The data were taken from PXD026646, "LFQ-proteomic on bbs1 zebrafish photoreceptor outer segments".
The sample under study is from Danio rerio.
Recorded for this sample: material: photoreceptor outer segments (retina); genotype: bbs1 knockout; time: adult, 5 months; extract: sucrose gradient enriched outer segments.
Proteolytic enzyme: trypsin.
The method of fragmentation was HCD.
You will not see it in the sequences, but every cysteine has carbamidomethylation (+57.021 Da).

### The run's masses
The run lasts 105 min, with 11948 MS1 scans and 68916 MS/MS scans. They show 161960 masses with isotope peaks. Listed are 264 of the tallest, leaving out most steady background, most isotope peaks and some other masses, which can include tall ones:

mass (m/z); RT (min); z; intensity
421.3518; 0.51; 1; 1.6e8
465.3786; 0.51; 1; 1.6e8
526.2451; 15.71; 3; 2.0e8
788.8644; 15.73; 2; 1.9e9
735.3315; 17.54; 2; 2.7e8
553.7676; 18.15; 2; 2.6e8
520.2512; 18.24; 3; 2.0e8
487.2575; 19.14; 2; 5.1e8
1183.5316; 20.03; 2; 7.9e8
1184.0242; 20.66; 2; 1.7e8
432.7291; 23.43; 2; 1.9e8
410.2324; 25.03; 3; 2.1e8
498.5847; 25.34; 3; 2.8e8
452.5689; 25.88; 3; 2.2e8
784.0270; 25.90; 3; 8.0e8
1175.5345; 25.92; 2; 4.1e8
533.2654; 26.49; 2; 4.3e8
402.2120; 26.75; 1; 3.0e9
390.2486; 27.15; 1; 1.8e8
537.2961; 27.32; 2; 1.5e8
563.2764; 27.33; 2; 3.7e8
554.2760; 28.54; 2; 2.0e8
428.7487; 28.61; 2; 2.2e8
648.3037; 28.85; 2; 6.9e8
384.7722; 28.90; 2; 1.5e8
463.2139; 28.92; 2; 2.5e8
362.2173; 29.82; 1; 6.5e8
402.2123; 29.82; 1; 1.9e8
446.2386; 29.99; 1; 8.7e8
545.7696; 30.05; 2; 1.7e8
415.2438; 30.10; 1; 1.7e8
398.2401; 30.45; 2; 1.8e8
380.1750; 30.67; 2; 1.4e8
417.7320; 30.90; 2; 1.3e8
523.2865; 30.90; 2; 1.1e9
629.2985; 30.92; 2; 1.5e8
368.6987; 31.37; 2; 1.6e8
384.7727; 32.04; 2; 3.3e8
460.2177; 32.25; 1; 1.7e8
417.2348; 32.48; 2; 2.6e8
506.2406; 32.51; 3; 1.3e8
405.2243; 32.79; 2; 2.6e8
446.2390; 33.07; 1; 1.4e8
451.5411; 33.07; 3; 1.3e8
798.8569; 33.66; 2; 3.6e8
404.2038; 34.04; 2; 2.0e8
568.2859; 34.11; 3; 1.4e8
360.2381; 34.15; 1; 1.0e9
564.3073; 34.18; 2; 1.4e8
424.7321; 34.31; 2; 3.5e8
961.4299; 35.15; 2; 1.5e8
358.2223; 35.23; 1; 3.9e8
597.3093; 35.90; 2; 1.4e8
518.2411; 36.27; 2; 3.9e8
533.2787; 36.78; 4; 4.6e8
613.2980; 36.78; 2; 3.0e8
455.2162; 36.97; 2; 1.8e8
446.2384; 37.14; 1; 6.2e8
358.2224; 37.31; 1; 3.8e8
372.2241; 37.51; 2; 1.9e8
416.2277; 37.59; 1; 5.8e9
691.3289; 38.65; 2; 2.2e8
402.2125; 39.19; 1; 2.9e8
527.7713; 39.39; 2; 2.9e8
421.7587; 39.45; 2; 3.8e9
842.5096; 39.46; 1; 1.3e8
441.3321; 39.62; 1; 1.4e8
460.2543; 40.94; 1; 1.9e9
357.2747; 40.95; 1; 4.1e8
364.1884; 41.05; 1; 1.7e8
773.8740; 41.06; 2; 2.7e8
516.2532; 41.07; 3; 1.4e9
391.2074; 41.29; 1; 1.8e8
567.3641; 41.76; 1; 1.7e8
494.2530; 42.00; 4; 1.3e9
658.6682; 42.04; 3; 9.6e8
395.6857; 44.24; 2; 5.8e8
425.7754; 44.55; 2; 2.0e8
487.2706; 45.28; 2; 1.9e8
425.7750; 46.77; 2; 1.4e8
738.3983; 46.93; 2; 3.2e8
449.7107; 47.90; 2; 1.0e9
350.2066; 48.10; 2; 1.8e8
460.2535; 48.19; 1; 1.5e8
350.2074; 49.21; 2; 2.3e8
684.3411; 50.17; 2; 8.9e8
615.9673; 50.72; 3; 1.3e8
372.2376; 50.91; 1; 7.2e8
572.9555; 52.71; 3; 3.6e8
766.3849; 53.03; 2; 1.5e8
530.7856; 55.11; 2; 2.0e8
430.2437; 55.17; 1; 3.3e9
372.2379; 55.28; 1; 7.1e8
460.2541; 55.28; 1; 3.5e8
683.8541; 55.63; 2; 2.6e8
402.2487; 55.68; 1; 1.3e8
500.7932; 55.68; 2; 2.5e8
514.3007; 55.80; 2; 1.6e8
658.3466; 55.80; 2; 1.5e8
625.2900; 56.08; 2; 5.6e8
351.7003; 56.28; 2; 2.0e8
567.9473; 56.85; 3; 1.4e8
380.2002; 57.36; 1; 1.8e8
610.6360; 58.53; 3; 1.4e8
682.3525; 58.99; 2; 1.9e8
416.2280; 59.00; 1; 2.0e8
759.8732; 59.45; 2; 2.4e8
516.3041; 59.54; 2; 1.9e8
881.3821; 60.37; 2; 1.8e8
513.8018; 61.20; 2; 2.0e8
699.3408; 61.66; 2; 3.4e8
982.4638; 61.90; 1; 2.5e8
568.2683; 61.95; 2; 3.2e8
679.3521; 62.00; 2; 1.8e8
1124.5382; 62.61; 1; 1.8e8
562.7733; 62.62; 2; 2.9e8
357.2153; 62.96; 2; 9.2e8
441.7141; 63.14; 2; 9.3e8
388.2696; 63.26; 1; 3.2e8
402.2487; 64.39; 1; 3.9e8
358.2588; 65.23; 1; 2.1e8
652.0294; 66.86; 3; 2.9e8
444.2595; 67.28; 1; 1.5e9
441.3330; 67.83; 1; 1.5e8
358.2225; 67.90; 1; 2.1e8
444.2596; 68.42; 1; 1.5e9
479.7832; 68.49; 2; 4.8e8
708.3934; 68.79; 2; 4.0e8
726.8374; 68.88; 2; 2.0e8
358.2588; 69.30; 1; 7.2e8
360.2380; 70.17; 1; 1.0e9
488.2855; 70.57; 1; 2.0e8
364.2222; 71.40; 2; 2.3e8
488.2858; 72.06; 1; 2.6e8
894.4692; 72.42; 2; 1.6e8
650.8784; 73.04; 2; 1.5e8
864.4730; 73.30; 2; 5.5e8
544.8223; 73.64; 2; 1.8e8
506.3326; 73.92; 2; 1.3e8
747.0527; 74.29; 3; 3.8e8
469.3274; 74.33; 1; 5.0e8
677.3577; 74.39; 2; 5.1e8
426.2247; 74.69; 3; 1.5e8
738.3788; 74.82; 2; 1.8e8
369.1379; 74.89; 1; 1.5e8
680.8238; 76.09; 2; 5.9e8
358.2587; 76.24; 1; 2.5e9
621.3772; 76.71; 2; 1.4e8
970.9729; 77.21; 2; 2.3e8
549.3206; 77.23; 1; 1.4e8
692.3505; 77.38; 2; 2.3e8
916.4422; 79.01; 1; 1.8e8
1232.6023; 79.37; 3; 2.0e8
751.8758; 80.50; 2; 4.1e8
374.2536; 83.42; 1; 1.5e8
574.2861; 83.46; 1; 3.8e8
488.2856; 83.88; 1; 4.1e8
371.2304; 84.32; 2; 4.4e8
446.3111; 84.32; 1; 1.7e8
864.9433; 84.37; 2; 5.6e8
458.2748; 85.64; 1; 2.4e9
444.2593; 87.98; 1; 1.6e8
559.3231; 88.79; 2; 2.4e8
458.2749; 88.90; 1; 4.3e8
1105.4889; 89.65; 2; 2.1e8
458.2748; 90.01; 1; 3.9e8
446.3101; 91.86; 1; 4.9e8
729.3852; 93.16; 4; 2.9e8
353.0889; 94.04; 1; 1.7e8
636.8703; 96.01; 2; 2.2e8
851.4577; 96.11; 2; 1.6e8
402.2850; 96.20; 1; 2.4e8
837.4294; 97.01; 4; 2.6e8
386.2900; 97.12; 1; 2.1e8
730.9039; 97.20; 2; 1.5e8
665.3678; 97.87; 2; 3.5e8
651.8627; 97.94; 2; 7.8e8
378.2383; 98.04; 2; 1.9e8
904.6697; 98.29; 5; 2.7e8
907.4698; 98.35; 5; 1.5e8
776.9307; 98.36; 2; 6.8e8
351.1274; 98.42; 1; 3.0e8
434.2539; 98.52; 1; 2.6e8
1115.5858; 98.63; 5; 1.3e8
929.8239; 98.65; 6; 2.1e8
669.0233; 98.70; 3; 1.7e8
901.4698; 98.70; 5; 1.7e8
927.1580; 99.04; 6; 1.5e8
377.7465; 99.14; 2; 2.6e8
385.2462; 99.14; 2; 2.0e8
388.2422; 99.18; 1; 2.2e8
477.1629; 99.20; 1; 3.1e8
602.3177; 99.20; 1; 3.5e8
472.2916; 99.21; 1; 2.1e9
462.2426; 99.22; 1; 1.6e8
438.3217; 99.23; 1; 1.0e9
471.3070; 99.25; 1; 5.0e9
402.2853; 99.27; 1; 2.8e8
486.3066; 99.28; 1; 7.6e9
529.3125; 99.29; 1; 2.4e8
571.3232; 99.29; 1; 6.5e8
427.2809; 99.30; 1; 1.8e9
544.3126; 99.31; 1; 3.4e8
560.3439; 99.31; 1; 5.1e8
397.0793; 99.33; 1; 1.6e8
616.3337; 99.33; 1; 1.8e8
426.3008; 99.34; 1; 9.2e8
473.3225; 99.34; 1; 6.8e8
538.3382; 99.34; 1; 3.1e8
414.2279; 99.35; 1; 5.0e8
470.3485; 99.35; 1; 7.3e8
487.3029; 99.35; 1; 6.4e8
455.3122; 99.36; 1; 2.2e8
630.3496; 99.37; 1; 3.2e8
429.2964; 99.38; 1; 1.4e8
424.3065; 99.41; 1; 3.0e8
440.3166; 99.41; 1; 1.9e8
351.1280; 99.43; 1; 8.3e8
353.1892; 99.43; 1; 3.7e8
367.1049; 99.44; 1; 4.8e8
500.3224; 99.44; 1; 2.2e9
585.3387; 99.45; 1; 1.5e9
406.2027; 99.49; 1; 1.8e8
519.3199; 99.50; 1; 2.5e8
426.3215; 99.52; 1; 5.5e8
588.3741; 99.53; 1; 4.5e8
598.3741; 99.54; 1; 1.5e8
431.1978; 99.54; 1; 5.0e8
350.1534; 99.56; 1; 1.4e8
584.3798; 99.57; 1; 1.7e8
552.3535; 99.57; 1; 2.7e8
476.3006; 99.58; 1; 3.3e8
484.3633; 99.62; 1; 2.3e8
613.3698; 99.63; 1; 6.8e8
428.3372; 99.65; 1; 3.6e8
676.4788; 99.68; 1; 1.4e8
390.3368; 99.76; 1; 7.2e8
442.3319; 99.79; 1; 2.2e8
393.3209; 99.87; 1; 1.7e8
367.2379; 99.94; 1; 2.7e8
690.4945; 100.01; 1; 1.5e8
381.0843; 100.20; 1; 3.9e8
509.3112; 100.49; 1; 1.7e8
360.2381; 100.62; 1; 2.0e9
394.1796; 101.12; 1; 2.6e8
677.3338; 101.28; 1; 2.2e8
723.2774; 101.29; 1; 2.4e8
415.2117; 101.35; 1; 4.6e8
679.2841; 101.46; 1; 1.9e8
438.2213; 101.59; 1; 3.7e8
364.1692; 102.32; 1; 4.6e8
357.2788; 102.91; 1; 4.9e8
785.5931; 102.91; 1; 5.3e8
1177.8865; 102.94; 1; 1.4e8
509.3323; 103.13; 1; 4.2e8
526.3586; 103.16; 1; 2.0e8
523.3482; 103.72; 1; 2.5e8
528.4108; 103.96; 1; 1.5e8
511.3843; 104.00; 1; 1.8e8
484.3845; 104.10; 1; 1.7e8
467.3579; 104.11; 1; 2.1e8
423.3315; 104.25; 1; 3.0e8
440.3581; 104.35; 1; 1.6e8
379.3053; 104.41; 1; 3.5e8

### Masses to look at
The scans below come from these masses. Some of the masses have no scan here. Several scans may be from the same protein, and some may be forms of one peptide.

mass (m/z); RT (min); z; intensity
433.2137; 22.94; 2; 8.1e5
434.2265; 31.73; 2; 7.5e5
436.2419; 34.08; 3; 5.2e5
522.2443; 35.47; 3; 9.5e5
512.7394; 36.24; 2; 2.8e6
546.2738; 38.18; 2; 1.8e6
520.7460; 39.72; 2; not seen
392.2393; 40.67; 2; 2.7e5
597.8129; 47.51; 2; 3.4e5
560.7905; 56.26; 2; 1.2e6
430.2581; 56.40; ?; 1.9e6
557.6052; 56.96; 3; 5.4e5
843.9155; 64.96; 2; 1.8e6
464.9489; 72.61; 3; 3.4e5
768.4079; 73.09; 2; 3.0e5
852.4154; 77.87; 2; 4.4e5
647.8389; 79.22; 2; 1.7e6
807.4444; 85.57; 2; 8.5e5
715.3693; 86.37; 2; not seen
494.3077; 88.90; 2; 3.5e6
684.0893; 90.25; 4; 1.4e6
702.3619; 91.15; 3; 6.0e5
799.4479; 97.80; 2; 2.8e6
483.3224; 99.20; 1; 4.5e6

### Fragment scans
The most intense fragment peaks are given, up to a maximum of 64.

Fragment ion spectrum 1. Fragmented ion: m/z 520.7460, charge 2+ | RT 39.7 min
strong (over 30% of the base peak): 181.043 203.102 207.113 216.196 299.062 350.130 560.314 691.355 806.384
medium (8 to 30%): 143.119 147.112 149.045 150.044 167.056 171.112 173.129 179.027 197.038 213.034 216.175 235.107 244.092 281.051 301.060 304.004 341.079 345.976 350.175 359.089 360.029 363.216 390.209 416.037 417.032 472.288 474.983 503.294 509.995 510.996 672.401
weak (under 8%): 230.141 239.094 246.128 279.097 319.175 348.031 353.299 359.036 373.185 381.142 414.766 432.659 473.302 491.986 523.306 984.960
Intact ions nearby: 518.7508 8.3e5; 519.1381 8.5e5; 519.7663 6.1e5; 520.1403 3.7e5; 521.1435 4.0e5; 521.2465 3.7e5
Suggested sequence: AYDMGLASGR
Confidence: very strong
Labelled peaks: {"319.175": "y3", "390.209": "y4", "503.294": "y5", "560.314": "y6", "691.355": "y7", "806.384": "y8", "235.107": "b2", "350.130": "b3", "373.185": "y4-NH3", "207.113": "a2"}

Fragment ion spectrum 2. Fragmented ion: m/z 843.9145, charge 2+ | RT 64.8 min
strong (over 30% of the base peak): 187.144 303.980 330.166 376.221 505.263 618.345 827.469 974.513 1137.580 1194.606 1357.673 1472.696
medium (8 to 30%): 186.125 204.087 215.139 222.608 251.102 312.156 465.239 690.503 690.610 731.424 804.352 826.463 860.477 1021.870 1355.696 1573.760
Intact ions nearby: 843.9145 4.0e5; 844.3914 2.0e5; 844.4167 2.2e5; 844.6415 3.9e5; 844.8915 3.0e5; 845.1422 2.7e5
Suggested sequence: ITDYGYNEILETQK
Confidence: very strong
Labelled peaks: {"376.221": "y3", "505.263": "y4", "618.345": "y5", "731.424": "y6", "860.477": "y7", "974.513": "y8", "1137.580": "y9", "1194.606": "y10", "1357.673": "y11", "1472.696": "y12", "1573.760": "y13", "215.139": "b2", "330.166": "b3", "312.156": "b3-H2O", "187.144": "a2"}

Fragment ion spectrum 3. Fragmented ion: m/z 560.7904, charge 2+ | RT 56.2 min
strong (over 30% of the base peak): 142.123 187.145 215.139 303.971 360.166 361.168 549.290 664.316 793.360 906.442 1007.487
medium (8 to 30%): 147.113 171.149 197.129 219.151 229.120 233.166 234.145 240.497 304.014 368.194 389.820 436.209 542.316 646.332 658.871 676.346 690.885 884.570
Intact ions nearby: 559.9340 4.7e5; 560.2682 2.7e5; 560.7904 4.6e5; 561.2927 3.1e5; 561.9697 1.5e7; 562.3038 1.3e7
Suggested sequence: ITLEDLSDSK
Confidence: very strong
Labelled peaks: {"147.113": "y1", "234.145": "y2", "436.209": "y4", "549.290": "y5", "664.316": "y6", "793.360": "y7", "906.442": "y8", "1007.487": "y9", "215.139": "b2", "197.129": "b2-H2O", "187.145": "a2", "229.120": "int(DL)"}

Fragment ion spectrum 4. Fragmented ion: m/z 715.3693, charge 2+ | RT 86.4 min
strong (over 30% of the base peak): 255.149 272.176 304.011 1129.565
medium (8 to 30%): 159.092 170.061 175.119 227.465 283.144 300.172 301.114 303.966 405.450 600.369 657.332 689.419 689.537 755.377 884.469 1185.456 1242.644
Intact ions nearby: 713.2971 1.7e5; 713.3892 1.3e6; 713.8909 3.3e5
Suggested sequence: WLSGTNLAYFTR via the M+1 peak
Confidence: strong
Labelled peaks: {"175.119": "y1", "657.332": "y5", "884.469": "y7", "1129.565": "y10", "1242.644": "y11", "300.172": "b2", "755.377": "b7-NH3", "272.176": "a2", "159.092": "W immonium"}

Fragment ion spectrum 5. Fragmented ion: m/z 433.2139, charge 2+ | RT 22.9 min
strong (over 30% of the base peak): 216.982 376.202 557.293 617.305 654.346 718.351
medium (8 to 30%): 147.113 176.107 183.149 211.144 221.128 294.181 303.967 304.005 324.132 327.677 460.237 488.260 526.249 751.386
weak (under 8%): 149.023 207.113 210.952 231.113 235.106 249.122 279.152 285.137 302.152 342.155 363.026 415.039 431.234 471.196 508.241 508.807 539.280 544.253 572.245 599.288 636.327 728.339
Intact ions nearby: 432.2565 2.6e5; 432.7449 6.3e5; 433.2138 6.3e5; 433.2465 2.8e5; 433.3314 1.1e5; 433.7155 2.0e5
Suggested sequence: FTEGHFK
Confidence: very strong
Labelled peaks: {"147.113": "y1", "294.181": "y2", "431.234": "y3", "488.260": "y4", "617.305": "y5", "718.351": "y6", "249.122": "b2", "572.245": "b5", "599.288": "y5-H2O", "231.113": "b2-H2O", "221.128": "a2", "544.253": "a5", "324.132": "int(EGH)", "342.155": "int(GHF)", "471.196": "int(EGHF)"}

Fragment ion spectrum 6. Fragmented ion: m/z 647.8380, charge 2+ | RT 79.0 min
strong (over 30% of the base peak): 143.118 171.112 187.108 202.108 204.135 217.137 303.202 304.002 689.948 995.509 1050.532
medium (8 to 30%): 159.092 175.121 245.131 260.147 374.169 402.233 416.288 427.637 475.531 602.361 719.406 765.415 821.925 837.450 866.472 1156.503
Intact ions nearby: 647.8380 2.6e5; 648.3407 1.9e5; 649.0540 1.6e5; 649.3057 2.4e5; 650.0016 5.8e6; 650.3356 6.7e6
Suggested sequence: GIEETYWLVGK
Confidence: very strong
Labelled peaks: {"204.135": "y2", "303.202": "y3", "416.288": "y4", "602.361": "y5", "765.415": "y6", "866.472": "y7", "995.509": "y8", "171.112": "b2", "187.108": "y2-NH3", "143.118": "a2", "159.092": "W immonium"}

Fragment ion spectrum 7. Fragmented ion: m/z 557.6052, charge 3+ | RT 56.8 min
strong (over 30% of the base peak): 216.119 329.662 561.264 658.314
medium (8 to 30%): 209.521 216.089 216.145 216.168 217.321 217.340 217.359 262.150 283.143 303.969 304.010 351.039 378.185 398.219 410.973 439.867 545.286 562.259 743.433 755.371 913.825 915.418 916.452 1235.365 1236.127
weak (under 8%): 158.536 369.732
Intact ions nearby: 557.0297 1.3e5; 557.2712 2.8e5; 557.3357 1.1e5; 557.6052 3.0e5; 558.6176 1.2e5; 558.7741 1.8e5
Suggested sequence: FIHFPGESPPPSDSR via the M+1 peak
Confidence: strong
Labelled peaks: {"262.150": "y2", "561.264": "y5", "658.314": "y6", "329.662": "y6++", "755.371": "y7", "378.185": "y7++", "398.219": "b3", "545.286": "b4"}

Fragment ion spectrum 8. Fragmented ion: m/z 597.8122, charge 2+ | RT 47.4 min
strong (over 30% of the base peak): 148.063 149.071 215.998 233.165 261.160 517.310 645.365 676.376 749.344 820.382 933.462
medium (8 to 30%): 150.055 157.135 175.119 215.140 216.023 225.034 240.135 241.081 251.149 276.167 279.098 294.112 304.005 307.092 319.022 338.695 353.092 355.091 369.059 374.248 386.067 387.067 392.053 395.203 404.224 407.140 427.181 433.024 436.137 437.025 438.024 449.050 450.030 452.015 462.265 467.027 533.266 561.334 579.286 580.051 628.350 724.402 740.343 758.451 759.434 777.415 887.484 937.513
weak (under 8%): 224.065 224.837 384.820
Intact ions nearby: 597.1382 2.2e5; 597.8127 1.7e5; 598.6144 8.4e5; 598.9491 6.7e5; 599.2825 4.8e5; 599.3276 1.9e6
Suggested sequence: LFLASEQETR via the M+1 peak
Confidence: very strong
Labelled peaks: {"175.119": "y1", "276.167": "y2", "533.266": "y4", "749.344": "y6", "820.382": "y7", "933.462": "y8", "261.160": "b2", "374.248": "b3", "233.165": "a2"}

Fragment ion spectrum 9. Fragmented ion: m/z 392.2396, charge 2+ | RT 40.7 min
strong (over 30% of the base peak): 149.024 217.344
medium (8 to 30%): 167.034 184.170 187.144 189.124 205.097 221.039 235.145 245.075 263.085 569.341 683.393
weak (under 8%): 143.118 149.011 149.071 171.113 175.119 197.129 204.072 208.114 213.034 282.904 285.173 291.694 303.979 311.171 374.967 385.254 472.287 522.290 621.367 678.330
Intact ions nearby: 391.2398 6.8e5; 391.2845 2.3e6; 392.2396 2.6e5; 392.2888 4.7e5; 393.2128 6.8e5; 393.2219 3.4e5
Suggested sequence: TLPSPLR
Confidence: very strong
Labelled peaks: {"175.119": "y1", "385.254": "y3", "472.287": "y4", "569.341": "y5", "285.173": "y5++", "197.129": "b2-H2O", "187.144": "a2"}

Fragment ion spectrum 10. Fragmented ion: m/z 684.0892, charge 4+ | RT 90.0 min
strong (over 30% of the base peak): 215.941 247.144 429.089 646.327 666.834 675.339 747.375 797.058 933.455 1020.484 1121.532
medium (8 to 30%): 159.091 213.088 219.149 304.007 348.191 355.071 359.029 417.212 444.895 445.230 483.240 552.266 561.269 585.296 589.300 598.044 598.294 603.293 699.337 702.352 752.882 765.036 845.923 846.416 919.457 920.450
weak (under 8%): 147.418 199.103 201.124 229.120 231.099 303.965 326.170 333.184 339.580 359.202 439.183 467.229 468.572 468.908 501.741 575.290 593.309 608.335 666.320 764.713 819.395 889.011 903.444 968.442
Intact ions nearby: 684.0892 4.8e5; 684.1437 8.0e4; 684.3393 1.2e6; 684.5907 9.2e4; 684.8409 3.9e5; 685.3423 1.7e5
Suggested sequence: ETLPPEDLFWTAPEHLRDPESPR via the M+1 peak
Confidence: strong
Labelled peaks: {"359.202": "y3", "585.296": "y5", "666.834": "y11++", "444.895": "y11+++", "702.352": "y12++", "468.572": "y12+++", "752.882": "y13++", "845.923": "y14++", "919.457": "y15++", "764.713": "y19+++", "797.058": "y20+++", "598.044": "y20++++", "231.099": "b2", "213.088": "b2-H2O", "326.170": "b3-H2O", "439.183": "int(PPED)", "552.266": "int(PPEDL)", "699.337": "int(PPEDLF)", "159.091": "W immonium", "445.230": "y11+++ isotope", "468.908": "y12+++ isotope", "598.294": "y20++++ isotope"}

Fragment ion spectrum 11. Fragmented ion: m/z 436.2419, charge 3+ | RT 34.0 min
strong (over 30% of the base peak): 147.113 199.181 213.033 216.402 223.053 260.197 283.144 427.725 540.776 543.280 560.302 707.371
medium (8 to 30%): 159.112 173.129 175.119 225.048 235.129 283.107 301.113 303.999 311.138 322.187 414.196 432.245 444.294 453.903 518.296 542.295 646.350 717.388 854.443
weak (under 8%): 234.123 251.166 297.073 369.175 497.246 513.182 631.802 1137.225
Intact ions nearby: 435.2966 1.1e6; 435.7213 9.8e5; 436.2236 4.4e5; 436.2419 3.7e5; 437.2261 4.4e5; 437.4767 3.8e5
Suggested sequence: LLPEHAQTLER
Confidence: very strong
Labelled peaks: {"175.119": "y1", "518.296": "y4", "646.350": "y5", "717.388": "y6", "854.443": "y7", "427.725": "y7++", "540.776": "y9++", "322.187": "b6-H2O++", "199.181": "a2"}

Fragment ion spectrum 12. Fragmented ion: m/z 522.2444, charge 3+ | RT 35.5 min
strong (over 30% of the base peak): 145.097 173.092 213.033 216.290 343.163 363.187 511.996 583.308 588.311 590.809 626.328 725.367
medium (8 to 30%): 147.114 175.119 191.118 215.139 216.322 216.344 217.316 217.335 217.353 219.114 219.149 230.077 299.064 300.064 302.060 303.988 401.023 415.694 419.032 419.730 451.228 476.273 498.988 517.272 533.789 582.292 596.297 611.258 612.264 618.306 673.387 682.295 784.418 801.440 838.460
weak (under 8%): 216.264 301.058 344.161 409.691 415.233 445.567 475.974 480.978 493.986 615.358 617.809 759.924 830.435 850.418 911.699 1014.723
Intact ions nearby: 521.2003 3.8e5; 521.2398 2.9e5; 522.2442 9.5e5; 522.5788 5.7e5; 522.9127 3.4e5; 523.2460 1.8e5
Suggested sequence: unidentified

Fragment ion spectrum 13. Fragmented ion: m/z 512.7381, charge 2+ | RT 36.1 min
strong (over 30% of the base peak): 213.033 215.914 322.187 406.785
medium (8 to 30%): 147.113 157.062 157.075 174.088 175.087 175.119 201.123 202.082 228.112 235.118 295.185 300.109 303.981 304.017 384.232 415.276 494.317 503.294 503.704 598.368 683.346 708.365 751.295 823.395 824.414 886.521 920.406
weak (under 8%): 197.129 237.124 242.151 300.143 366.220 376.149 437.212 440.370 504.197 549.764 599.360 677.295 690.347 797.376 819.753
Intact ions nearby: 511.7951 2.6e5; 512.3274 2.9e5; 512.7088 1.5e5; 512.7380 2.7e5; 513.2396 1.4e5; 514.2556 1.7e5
Suggested sequence: NSDGTIDFR
Confidence: very strong
Labelled peaks: {"175.119": "y1", "322.187": "y2", "437.212": "y3", "708.365": "y6", "823.395": "y7", "202.082": "b2", "174.088": "a2"}

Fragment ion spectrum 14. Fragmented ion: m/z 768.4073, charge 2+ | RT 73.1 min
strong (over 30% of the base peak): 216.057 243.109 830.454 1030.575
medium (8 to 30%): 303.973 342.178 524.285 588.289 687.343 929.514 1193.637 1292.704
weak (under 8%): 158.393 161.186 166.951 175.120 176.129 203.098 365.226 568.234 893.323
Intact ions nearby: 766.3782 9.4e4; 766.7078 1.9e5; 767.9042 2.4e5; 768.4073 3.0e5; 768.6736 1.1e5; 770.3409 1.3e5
Suggested sequence: GGQVYTVPVGGMLTR via the M+1 peak
Confidence: strong
Labelled peaks: {"175.120": "y1", "830.454": "y8", "1030.575": "y10", "1193.637": "y11", "1292.704": "y12", "243.109": "b3", "342.178": "b4", "687.343": "b7-H2O"}

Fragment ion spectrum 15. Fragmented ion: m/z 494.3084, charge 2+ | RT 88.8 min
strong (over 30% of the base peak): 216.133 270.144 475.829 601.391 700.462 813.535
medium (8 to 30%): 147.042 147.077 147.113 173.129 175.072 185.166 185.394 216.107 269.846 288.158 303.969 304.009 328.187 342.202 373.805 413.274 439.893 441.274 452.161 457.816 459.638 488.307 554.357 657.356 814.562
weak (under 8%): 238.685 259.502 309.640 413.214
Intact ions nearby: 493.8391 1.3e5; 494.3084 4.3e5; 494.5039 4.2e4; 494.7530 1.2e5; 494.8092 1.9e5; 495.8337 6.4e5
Suggested sequence: SSLVLDLIK
Confidence: very strong
Labelled peaks: {"147.113": "y1", "488.307": "y4", "601.391": "y5", "700.462": "y6", "813.535": "y7", "175.072": "b2", "288.158": "b3", "270.144": "b3-H2O", "147.077": "a2", "328.187": "int(VLD)", "342.202": "int(LDL)", "413.274": "int(SLVL)", "441.274": "int(LVLD)"}

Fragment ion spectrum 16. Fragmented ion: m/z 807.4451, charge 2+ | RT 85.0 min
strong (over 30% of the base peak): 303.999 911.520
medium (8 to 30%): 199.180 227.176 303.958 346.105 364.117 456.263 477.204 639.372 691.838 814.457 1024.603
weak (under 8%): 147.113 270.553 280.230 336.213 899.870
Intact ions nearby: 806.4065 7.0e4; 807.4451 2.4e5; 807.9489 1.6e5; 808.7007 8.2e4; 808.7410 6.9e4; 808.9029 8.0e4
Suggested sequence: LLSEM(ox)LPPSVAEALK
Confidence: strong
Labelled peaks: {"147.113": "y1", "911.520": "y9", "456.263": "y9++", "1024.603": "y10", "227.176": "b2", "639.372": "b6-CH4SO", "199.180": "a2", "346.105": "int(SEM(ox)-H2O)", "364.117": "int(SEM(ox))", "477.204": "int(LSEM(ox))"}

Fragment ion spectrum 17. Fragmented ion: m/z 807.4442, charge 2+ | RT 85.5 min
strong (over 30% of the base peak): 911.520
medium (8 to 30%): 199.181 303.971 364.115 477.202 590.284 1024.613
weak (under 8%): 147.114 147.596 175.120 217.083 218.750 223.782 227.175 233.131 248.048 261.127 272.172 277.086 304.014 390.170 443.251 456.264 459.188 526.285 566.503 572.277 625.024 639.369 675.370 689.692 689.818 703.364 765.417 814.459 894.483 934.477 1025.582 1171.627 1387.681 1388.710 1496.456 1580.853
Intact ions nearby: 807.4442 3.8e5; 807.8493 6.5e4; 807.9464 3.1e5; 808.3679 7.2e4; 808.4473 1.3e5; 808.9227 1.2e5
Same precursor as scan 16. The peaks in common include that scan's b2, y1, y9, y9++ and y10.
Suggested sequence: LLSEM(ox)LPPSVAEALK
Confidence: strong
Labelled peaks: {"147.114": "y1", "814.459": "y8", "911.520": "y9", "456.264": "y9++", "1024.613": "y10", "1171.627": "y11", "227.175": "b2", "443.251": "b4", "590.284": "b5", "703.364": "b6", "894.483": "y9-NH3", "526.285": "b5-CH4SO", "572.277": "b5-H2O", "639.369": "b6-CH4SO", "199.181": "a2", "675.370": "a6", "217.083": "int(SE)", "233.131": "int(M(ox)L-CO)", "261.127": "int(M(ox)L)", "277.086": "int(EM(ox))", "364.115": "int(SEM(ox))", "390.170": "int(EM(ox)L)", "477.202": "int(LSEM(ox))"}

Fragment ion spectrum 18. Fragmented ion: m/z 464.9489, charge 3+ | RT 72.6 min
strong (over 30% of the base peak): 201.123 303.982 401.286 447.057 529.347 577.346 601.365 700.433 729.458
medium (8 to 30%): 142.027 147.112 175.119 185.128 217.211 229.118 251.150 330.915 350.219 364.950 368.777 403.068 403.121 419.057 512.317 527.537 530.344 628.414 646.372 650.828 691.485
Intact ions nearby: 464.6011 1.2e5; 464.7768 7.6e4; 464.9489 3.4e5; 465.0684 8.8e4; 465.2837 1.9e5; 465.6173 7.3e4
Suggested sequence: IHVNISTVQILR
Confidence: very strong
Labelled peaks: {"175.119": "y1", "401.286": "y3", "529.347": "y4", "628.414": "y5", "729.458": "y6", "251.150": "b2", "350.219": "b3", "577.346": "b5", "512.317": "y4-NH3", "646.372": "b6-H2O"}

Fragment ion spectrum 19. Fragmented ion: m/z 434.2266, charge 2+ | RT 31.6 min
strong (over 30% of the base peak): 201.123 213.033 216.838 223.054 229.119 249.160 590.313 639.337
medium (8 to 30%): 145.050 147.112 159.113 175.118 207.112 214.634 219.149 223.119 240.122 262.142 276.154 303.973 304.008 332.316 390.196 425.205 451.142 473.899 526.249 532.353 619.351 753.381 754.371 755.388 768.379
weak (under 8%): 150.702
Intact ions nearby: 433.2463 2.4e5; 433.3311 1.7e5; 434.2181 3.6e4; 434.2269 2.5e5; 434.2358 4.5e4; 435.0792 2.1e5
Suggested sequence: VELTYDK
Confidence: very strong
Labelled peaks: {"147.112": "y1", "262.142": "y2", "425.205": "y3", "526.249": "y4", "639.337": "y5", "768.379": "y6", "229.119": "b2", "201.123": "a2"}

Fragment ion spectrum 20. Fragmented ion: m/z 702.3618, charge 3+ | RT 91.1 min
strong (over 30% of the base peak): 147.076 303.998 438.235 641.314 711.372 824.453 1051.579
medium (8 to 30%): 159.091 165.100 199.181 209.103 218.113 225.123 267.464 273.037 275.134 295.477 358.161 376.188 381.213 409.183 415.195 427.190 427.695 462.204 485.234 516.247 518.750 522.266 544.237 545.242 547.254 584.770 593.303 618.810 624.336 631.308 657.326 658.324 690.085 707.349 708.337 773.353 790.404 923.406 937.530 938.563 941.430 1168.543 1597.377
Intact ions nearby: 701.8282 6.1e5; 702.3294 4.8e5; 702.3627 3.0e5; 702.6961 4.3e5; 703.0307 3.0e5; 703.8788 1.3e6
Suggested sequence: HAAEIANM(ox)SLNILSSVGSFK
Confidence: very strong
Labelled peaks: {"381.213": "y3", "438.235": "y4", "624.336": "y6", "711.372": "y7", "824.453": "y8", "937.530": "y9", "1051.579": "y10", "209.103": "b2", "409.183": "b4", "522.266": "b5", "593.303": "b6", "707.349": "b7", "427.695": "b8++", "1168.543": "b11", "584.770": "b11++", "641.314": "b12++", "923.406": "b9-H2O", "462.204": "b9-H2O++", "518.750": "b10-H2O++"}

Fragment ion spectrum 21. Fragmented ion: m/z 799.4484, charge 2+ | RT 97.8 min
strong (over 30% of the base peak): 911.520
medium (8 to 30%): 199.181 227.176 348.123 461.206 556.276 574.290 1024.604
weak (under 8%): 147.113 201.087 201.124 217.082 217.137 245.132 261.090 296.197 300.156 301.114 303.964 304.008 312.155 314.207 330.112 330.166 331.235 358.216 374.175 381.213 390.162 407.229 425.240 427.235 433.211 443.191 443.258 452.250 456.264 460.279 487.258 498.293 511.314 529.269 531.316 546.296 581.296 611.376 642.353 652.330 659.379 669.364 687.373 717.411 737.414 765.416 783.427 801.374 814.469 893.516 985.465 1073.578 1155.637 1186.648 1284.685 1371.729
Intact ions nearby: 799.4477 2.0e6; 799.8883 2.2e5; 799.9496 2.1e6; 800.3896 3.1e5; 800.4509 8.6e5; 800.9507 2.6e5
Relative to scan 17, the neutral mass is about 15.99 Da lighter. The peaks in common include scan 17's b2, b4, y1, y8, y9, y9++ and y10. Moved by the same mass: scan 17's b5 to 574.290, b6 to 687.373, y11 to 1155.637.
Suggested sequence: LLSEMLPPSVAEALK
Confidence: very strong
Labelled peaks: {"147.113": "y1", "331.235": "y3", "460.279": "y4", "531.316": "y5", "717.411": "y7", "814.469": "y8", "911.520": "y9", "456.264": "y9++", "1024.604": "y10", "1155.637": "y11", "1284.685": "y12", "1371.729": "y13", "227.176": "b2", "314.207": "b3", "443.258": "b4", "574.290": "b5", "687.373": "b6", "893.516": "y9-H2O", "296.197": "b3-H2O", "425.240": "b4-H2O", "556.276": "b5-H2O", "669.364": "b6-H2O", "199.181": "a2", "546.296": "a5", "659.379": "a6", "201.087": "int(AE)", "201.124": "int(LS)", "217.082": "int(SE)", "217.137": "int(ML-CO)", "245.132": "int(ML)", "261.090": "int(EM)", "300.156": "int(VAE)", "312.155": "int(LSE-H2O)", "330.112": "int(SEM-H2O)", "330.166": "int(LSE)", "348.123": "int(SEM)", "374.175": "int(EML)", "381.213": "int(PPSV)", "452.250": "int(PPSVA)", "461.206": "int(LSEM)", "581.296": "int(PPSVAE)"}

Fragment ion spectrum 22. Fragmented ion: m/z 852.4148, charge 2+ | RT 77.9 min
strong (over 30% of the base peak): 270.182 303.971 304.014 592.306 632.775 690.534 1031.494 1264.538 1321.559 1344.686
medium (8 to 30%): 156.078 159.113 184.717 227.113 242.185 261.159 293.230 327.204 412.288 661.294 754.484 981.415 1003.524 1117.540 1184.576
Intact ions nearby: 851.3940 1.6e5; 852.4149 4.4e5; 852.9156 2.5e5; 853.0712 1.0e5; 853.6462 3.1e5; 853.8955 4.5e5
Suggested sequence: VGIIGPWNCDPNYAK
Confidence: strong
Labelled peaks: {"592.306": "y5", "981.415": "y8", "1264.538": "y10", "632.775": "y10++", "1321.559": "y11", "661.294": "y11++", "270.182": "b3", "242.185": "a3"}

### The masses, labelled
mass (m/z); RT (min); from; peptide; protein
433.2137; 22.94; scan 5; FTEGHFK; gucy2f
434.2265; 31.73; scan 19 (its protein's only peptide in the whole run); VELTYDK; cadm1a (rests on one peptide)
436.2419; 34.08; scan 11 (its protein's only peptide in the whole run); LLPEHAQTLER; f8a (rests on one peptide)
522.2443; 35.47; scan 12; not assigned; -
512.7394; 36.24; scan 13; NSDGTIDFR; vsnl1b
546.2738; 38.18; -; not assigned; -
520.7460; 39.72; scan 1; AYDMGLASGR; gucy2f
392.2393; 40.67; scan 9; TLPSPLR; gucy2f
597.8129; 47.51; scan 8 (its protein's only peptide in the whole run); LFLASEQETR via the M+1 peak; f8a (rests on one peptide)
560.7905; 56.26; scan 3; ITLEDLSDSK; gucy2f
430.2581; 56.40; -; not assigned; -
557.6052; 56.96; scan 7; FIHFPGESPPPSDSR via the M+1 peak; gucy2f
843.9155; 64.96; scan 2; ITDYGYNEILETQK; gucy2f
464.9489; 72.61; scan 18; IHVNISTVQILR; gucy2f
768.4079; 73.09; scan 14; GGQVYTVPVGGMLTR via the M+1 peak; psmb6
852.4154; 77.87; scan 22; VGIIGPWNCDPNYAK; gucy2f
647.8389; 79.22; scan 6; GIEETYWLVGK; gucy2f
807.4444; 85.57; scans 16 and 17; LLSEM(ox)LPPSVAEALK; gucy2f
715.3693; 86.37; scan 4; WLSGTNLAYFTR via the M+1 peak; gucy2f
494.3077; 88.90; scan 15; SSLVLDLIK; gucy2f
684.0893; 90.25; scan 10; ETLPPEDLFWTAPEHLRDPESPR via the M+1 peak; gucy2f
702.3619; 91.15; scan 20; HAAEIANM(ox)SLNILSSVGSFK; gucy2f
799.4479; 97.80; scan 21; LLSEMLPPSVAEALK; gucy2f
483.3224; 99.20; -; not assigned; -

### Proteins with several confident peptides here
- Scans 1, 2, 3, 4, 5, 6, 7, 9, 10, 15, 16, 17, 18, 20, 21 and 22: 14 peptides of Retinal guanylyl cyclase 2 isoform X1 (gucy2f, A0AC58H9Z6). These scans cover residues 60-74, 173-179, 271-280, 377-388, 442-456, 530-539, 580-586, 649-657, 687-700, 704-726, 857-871, 950-969, 1023-1034 and 1054-1064 of its 1107 residues.
- Scans 8 and 11: 2 peptides of Uncharacterized protein isoform X1 (f8a, A2BIC9). These scans cover residues 81-90 and 235-245 of its 317 residues.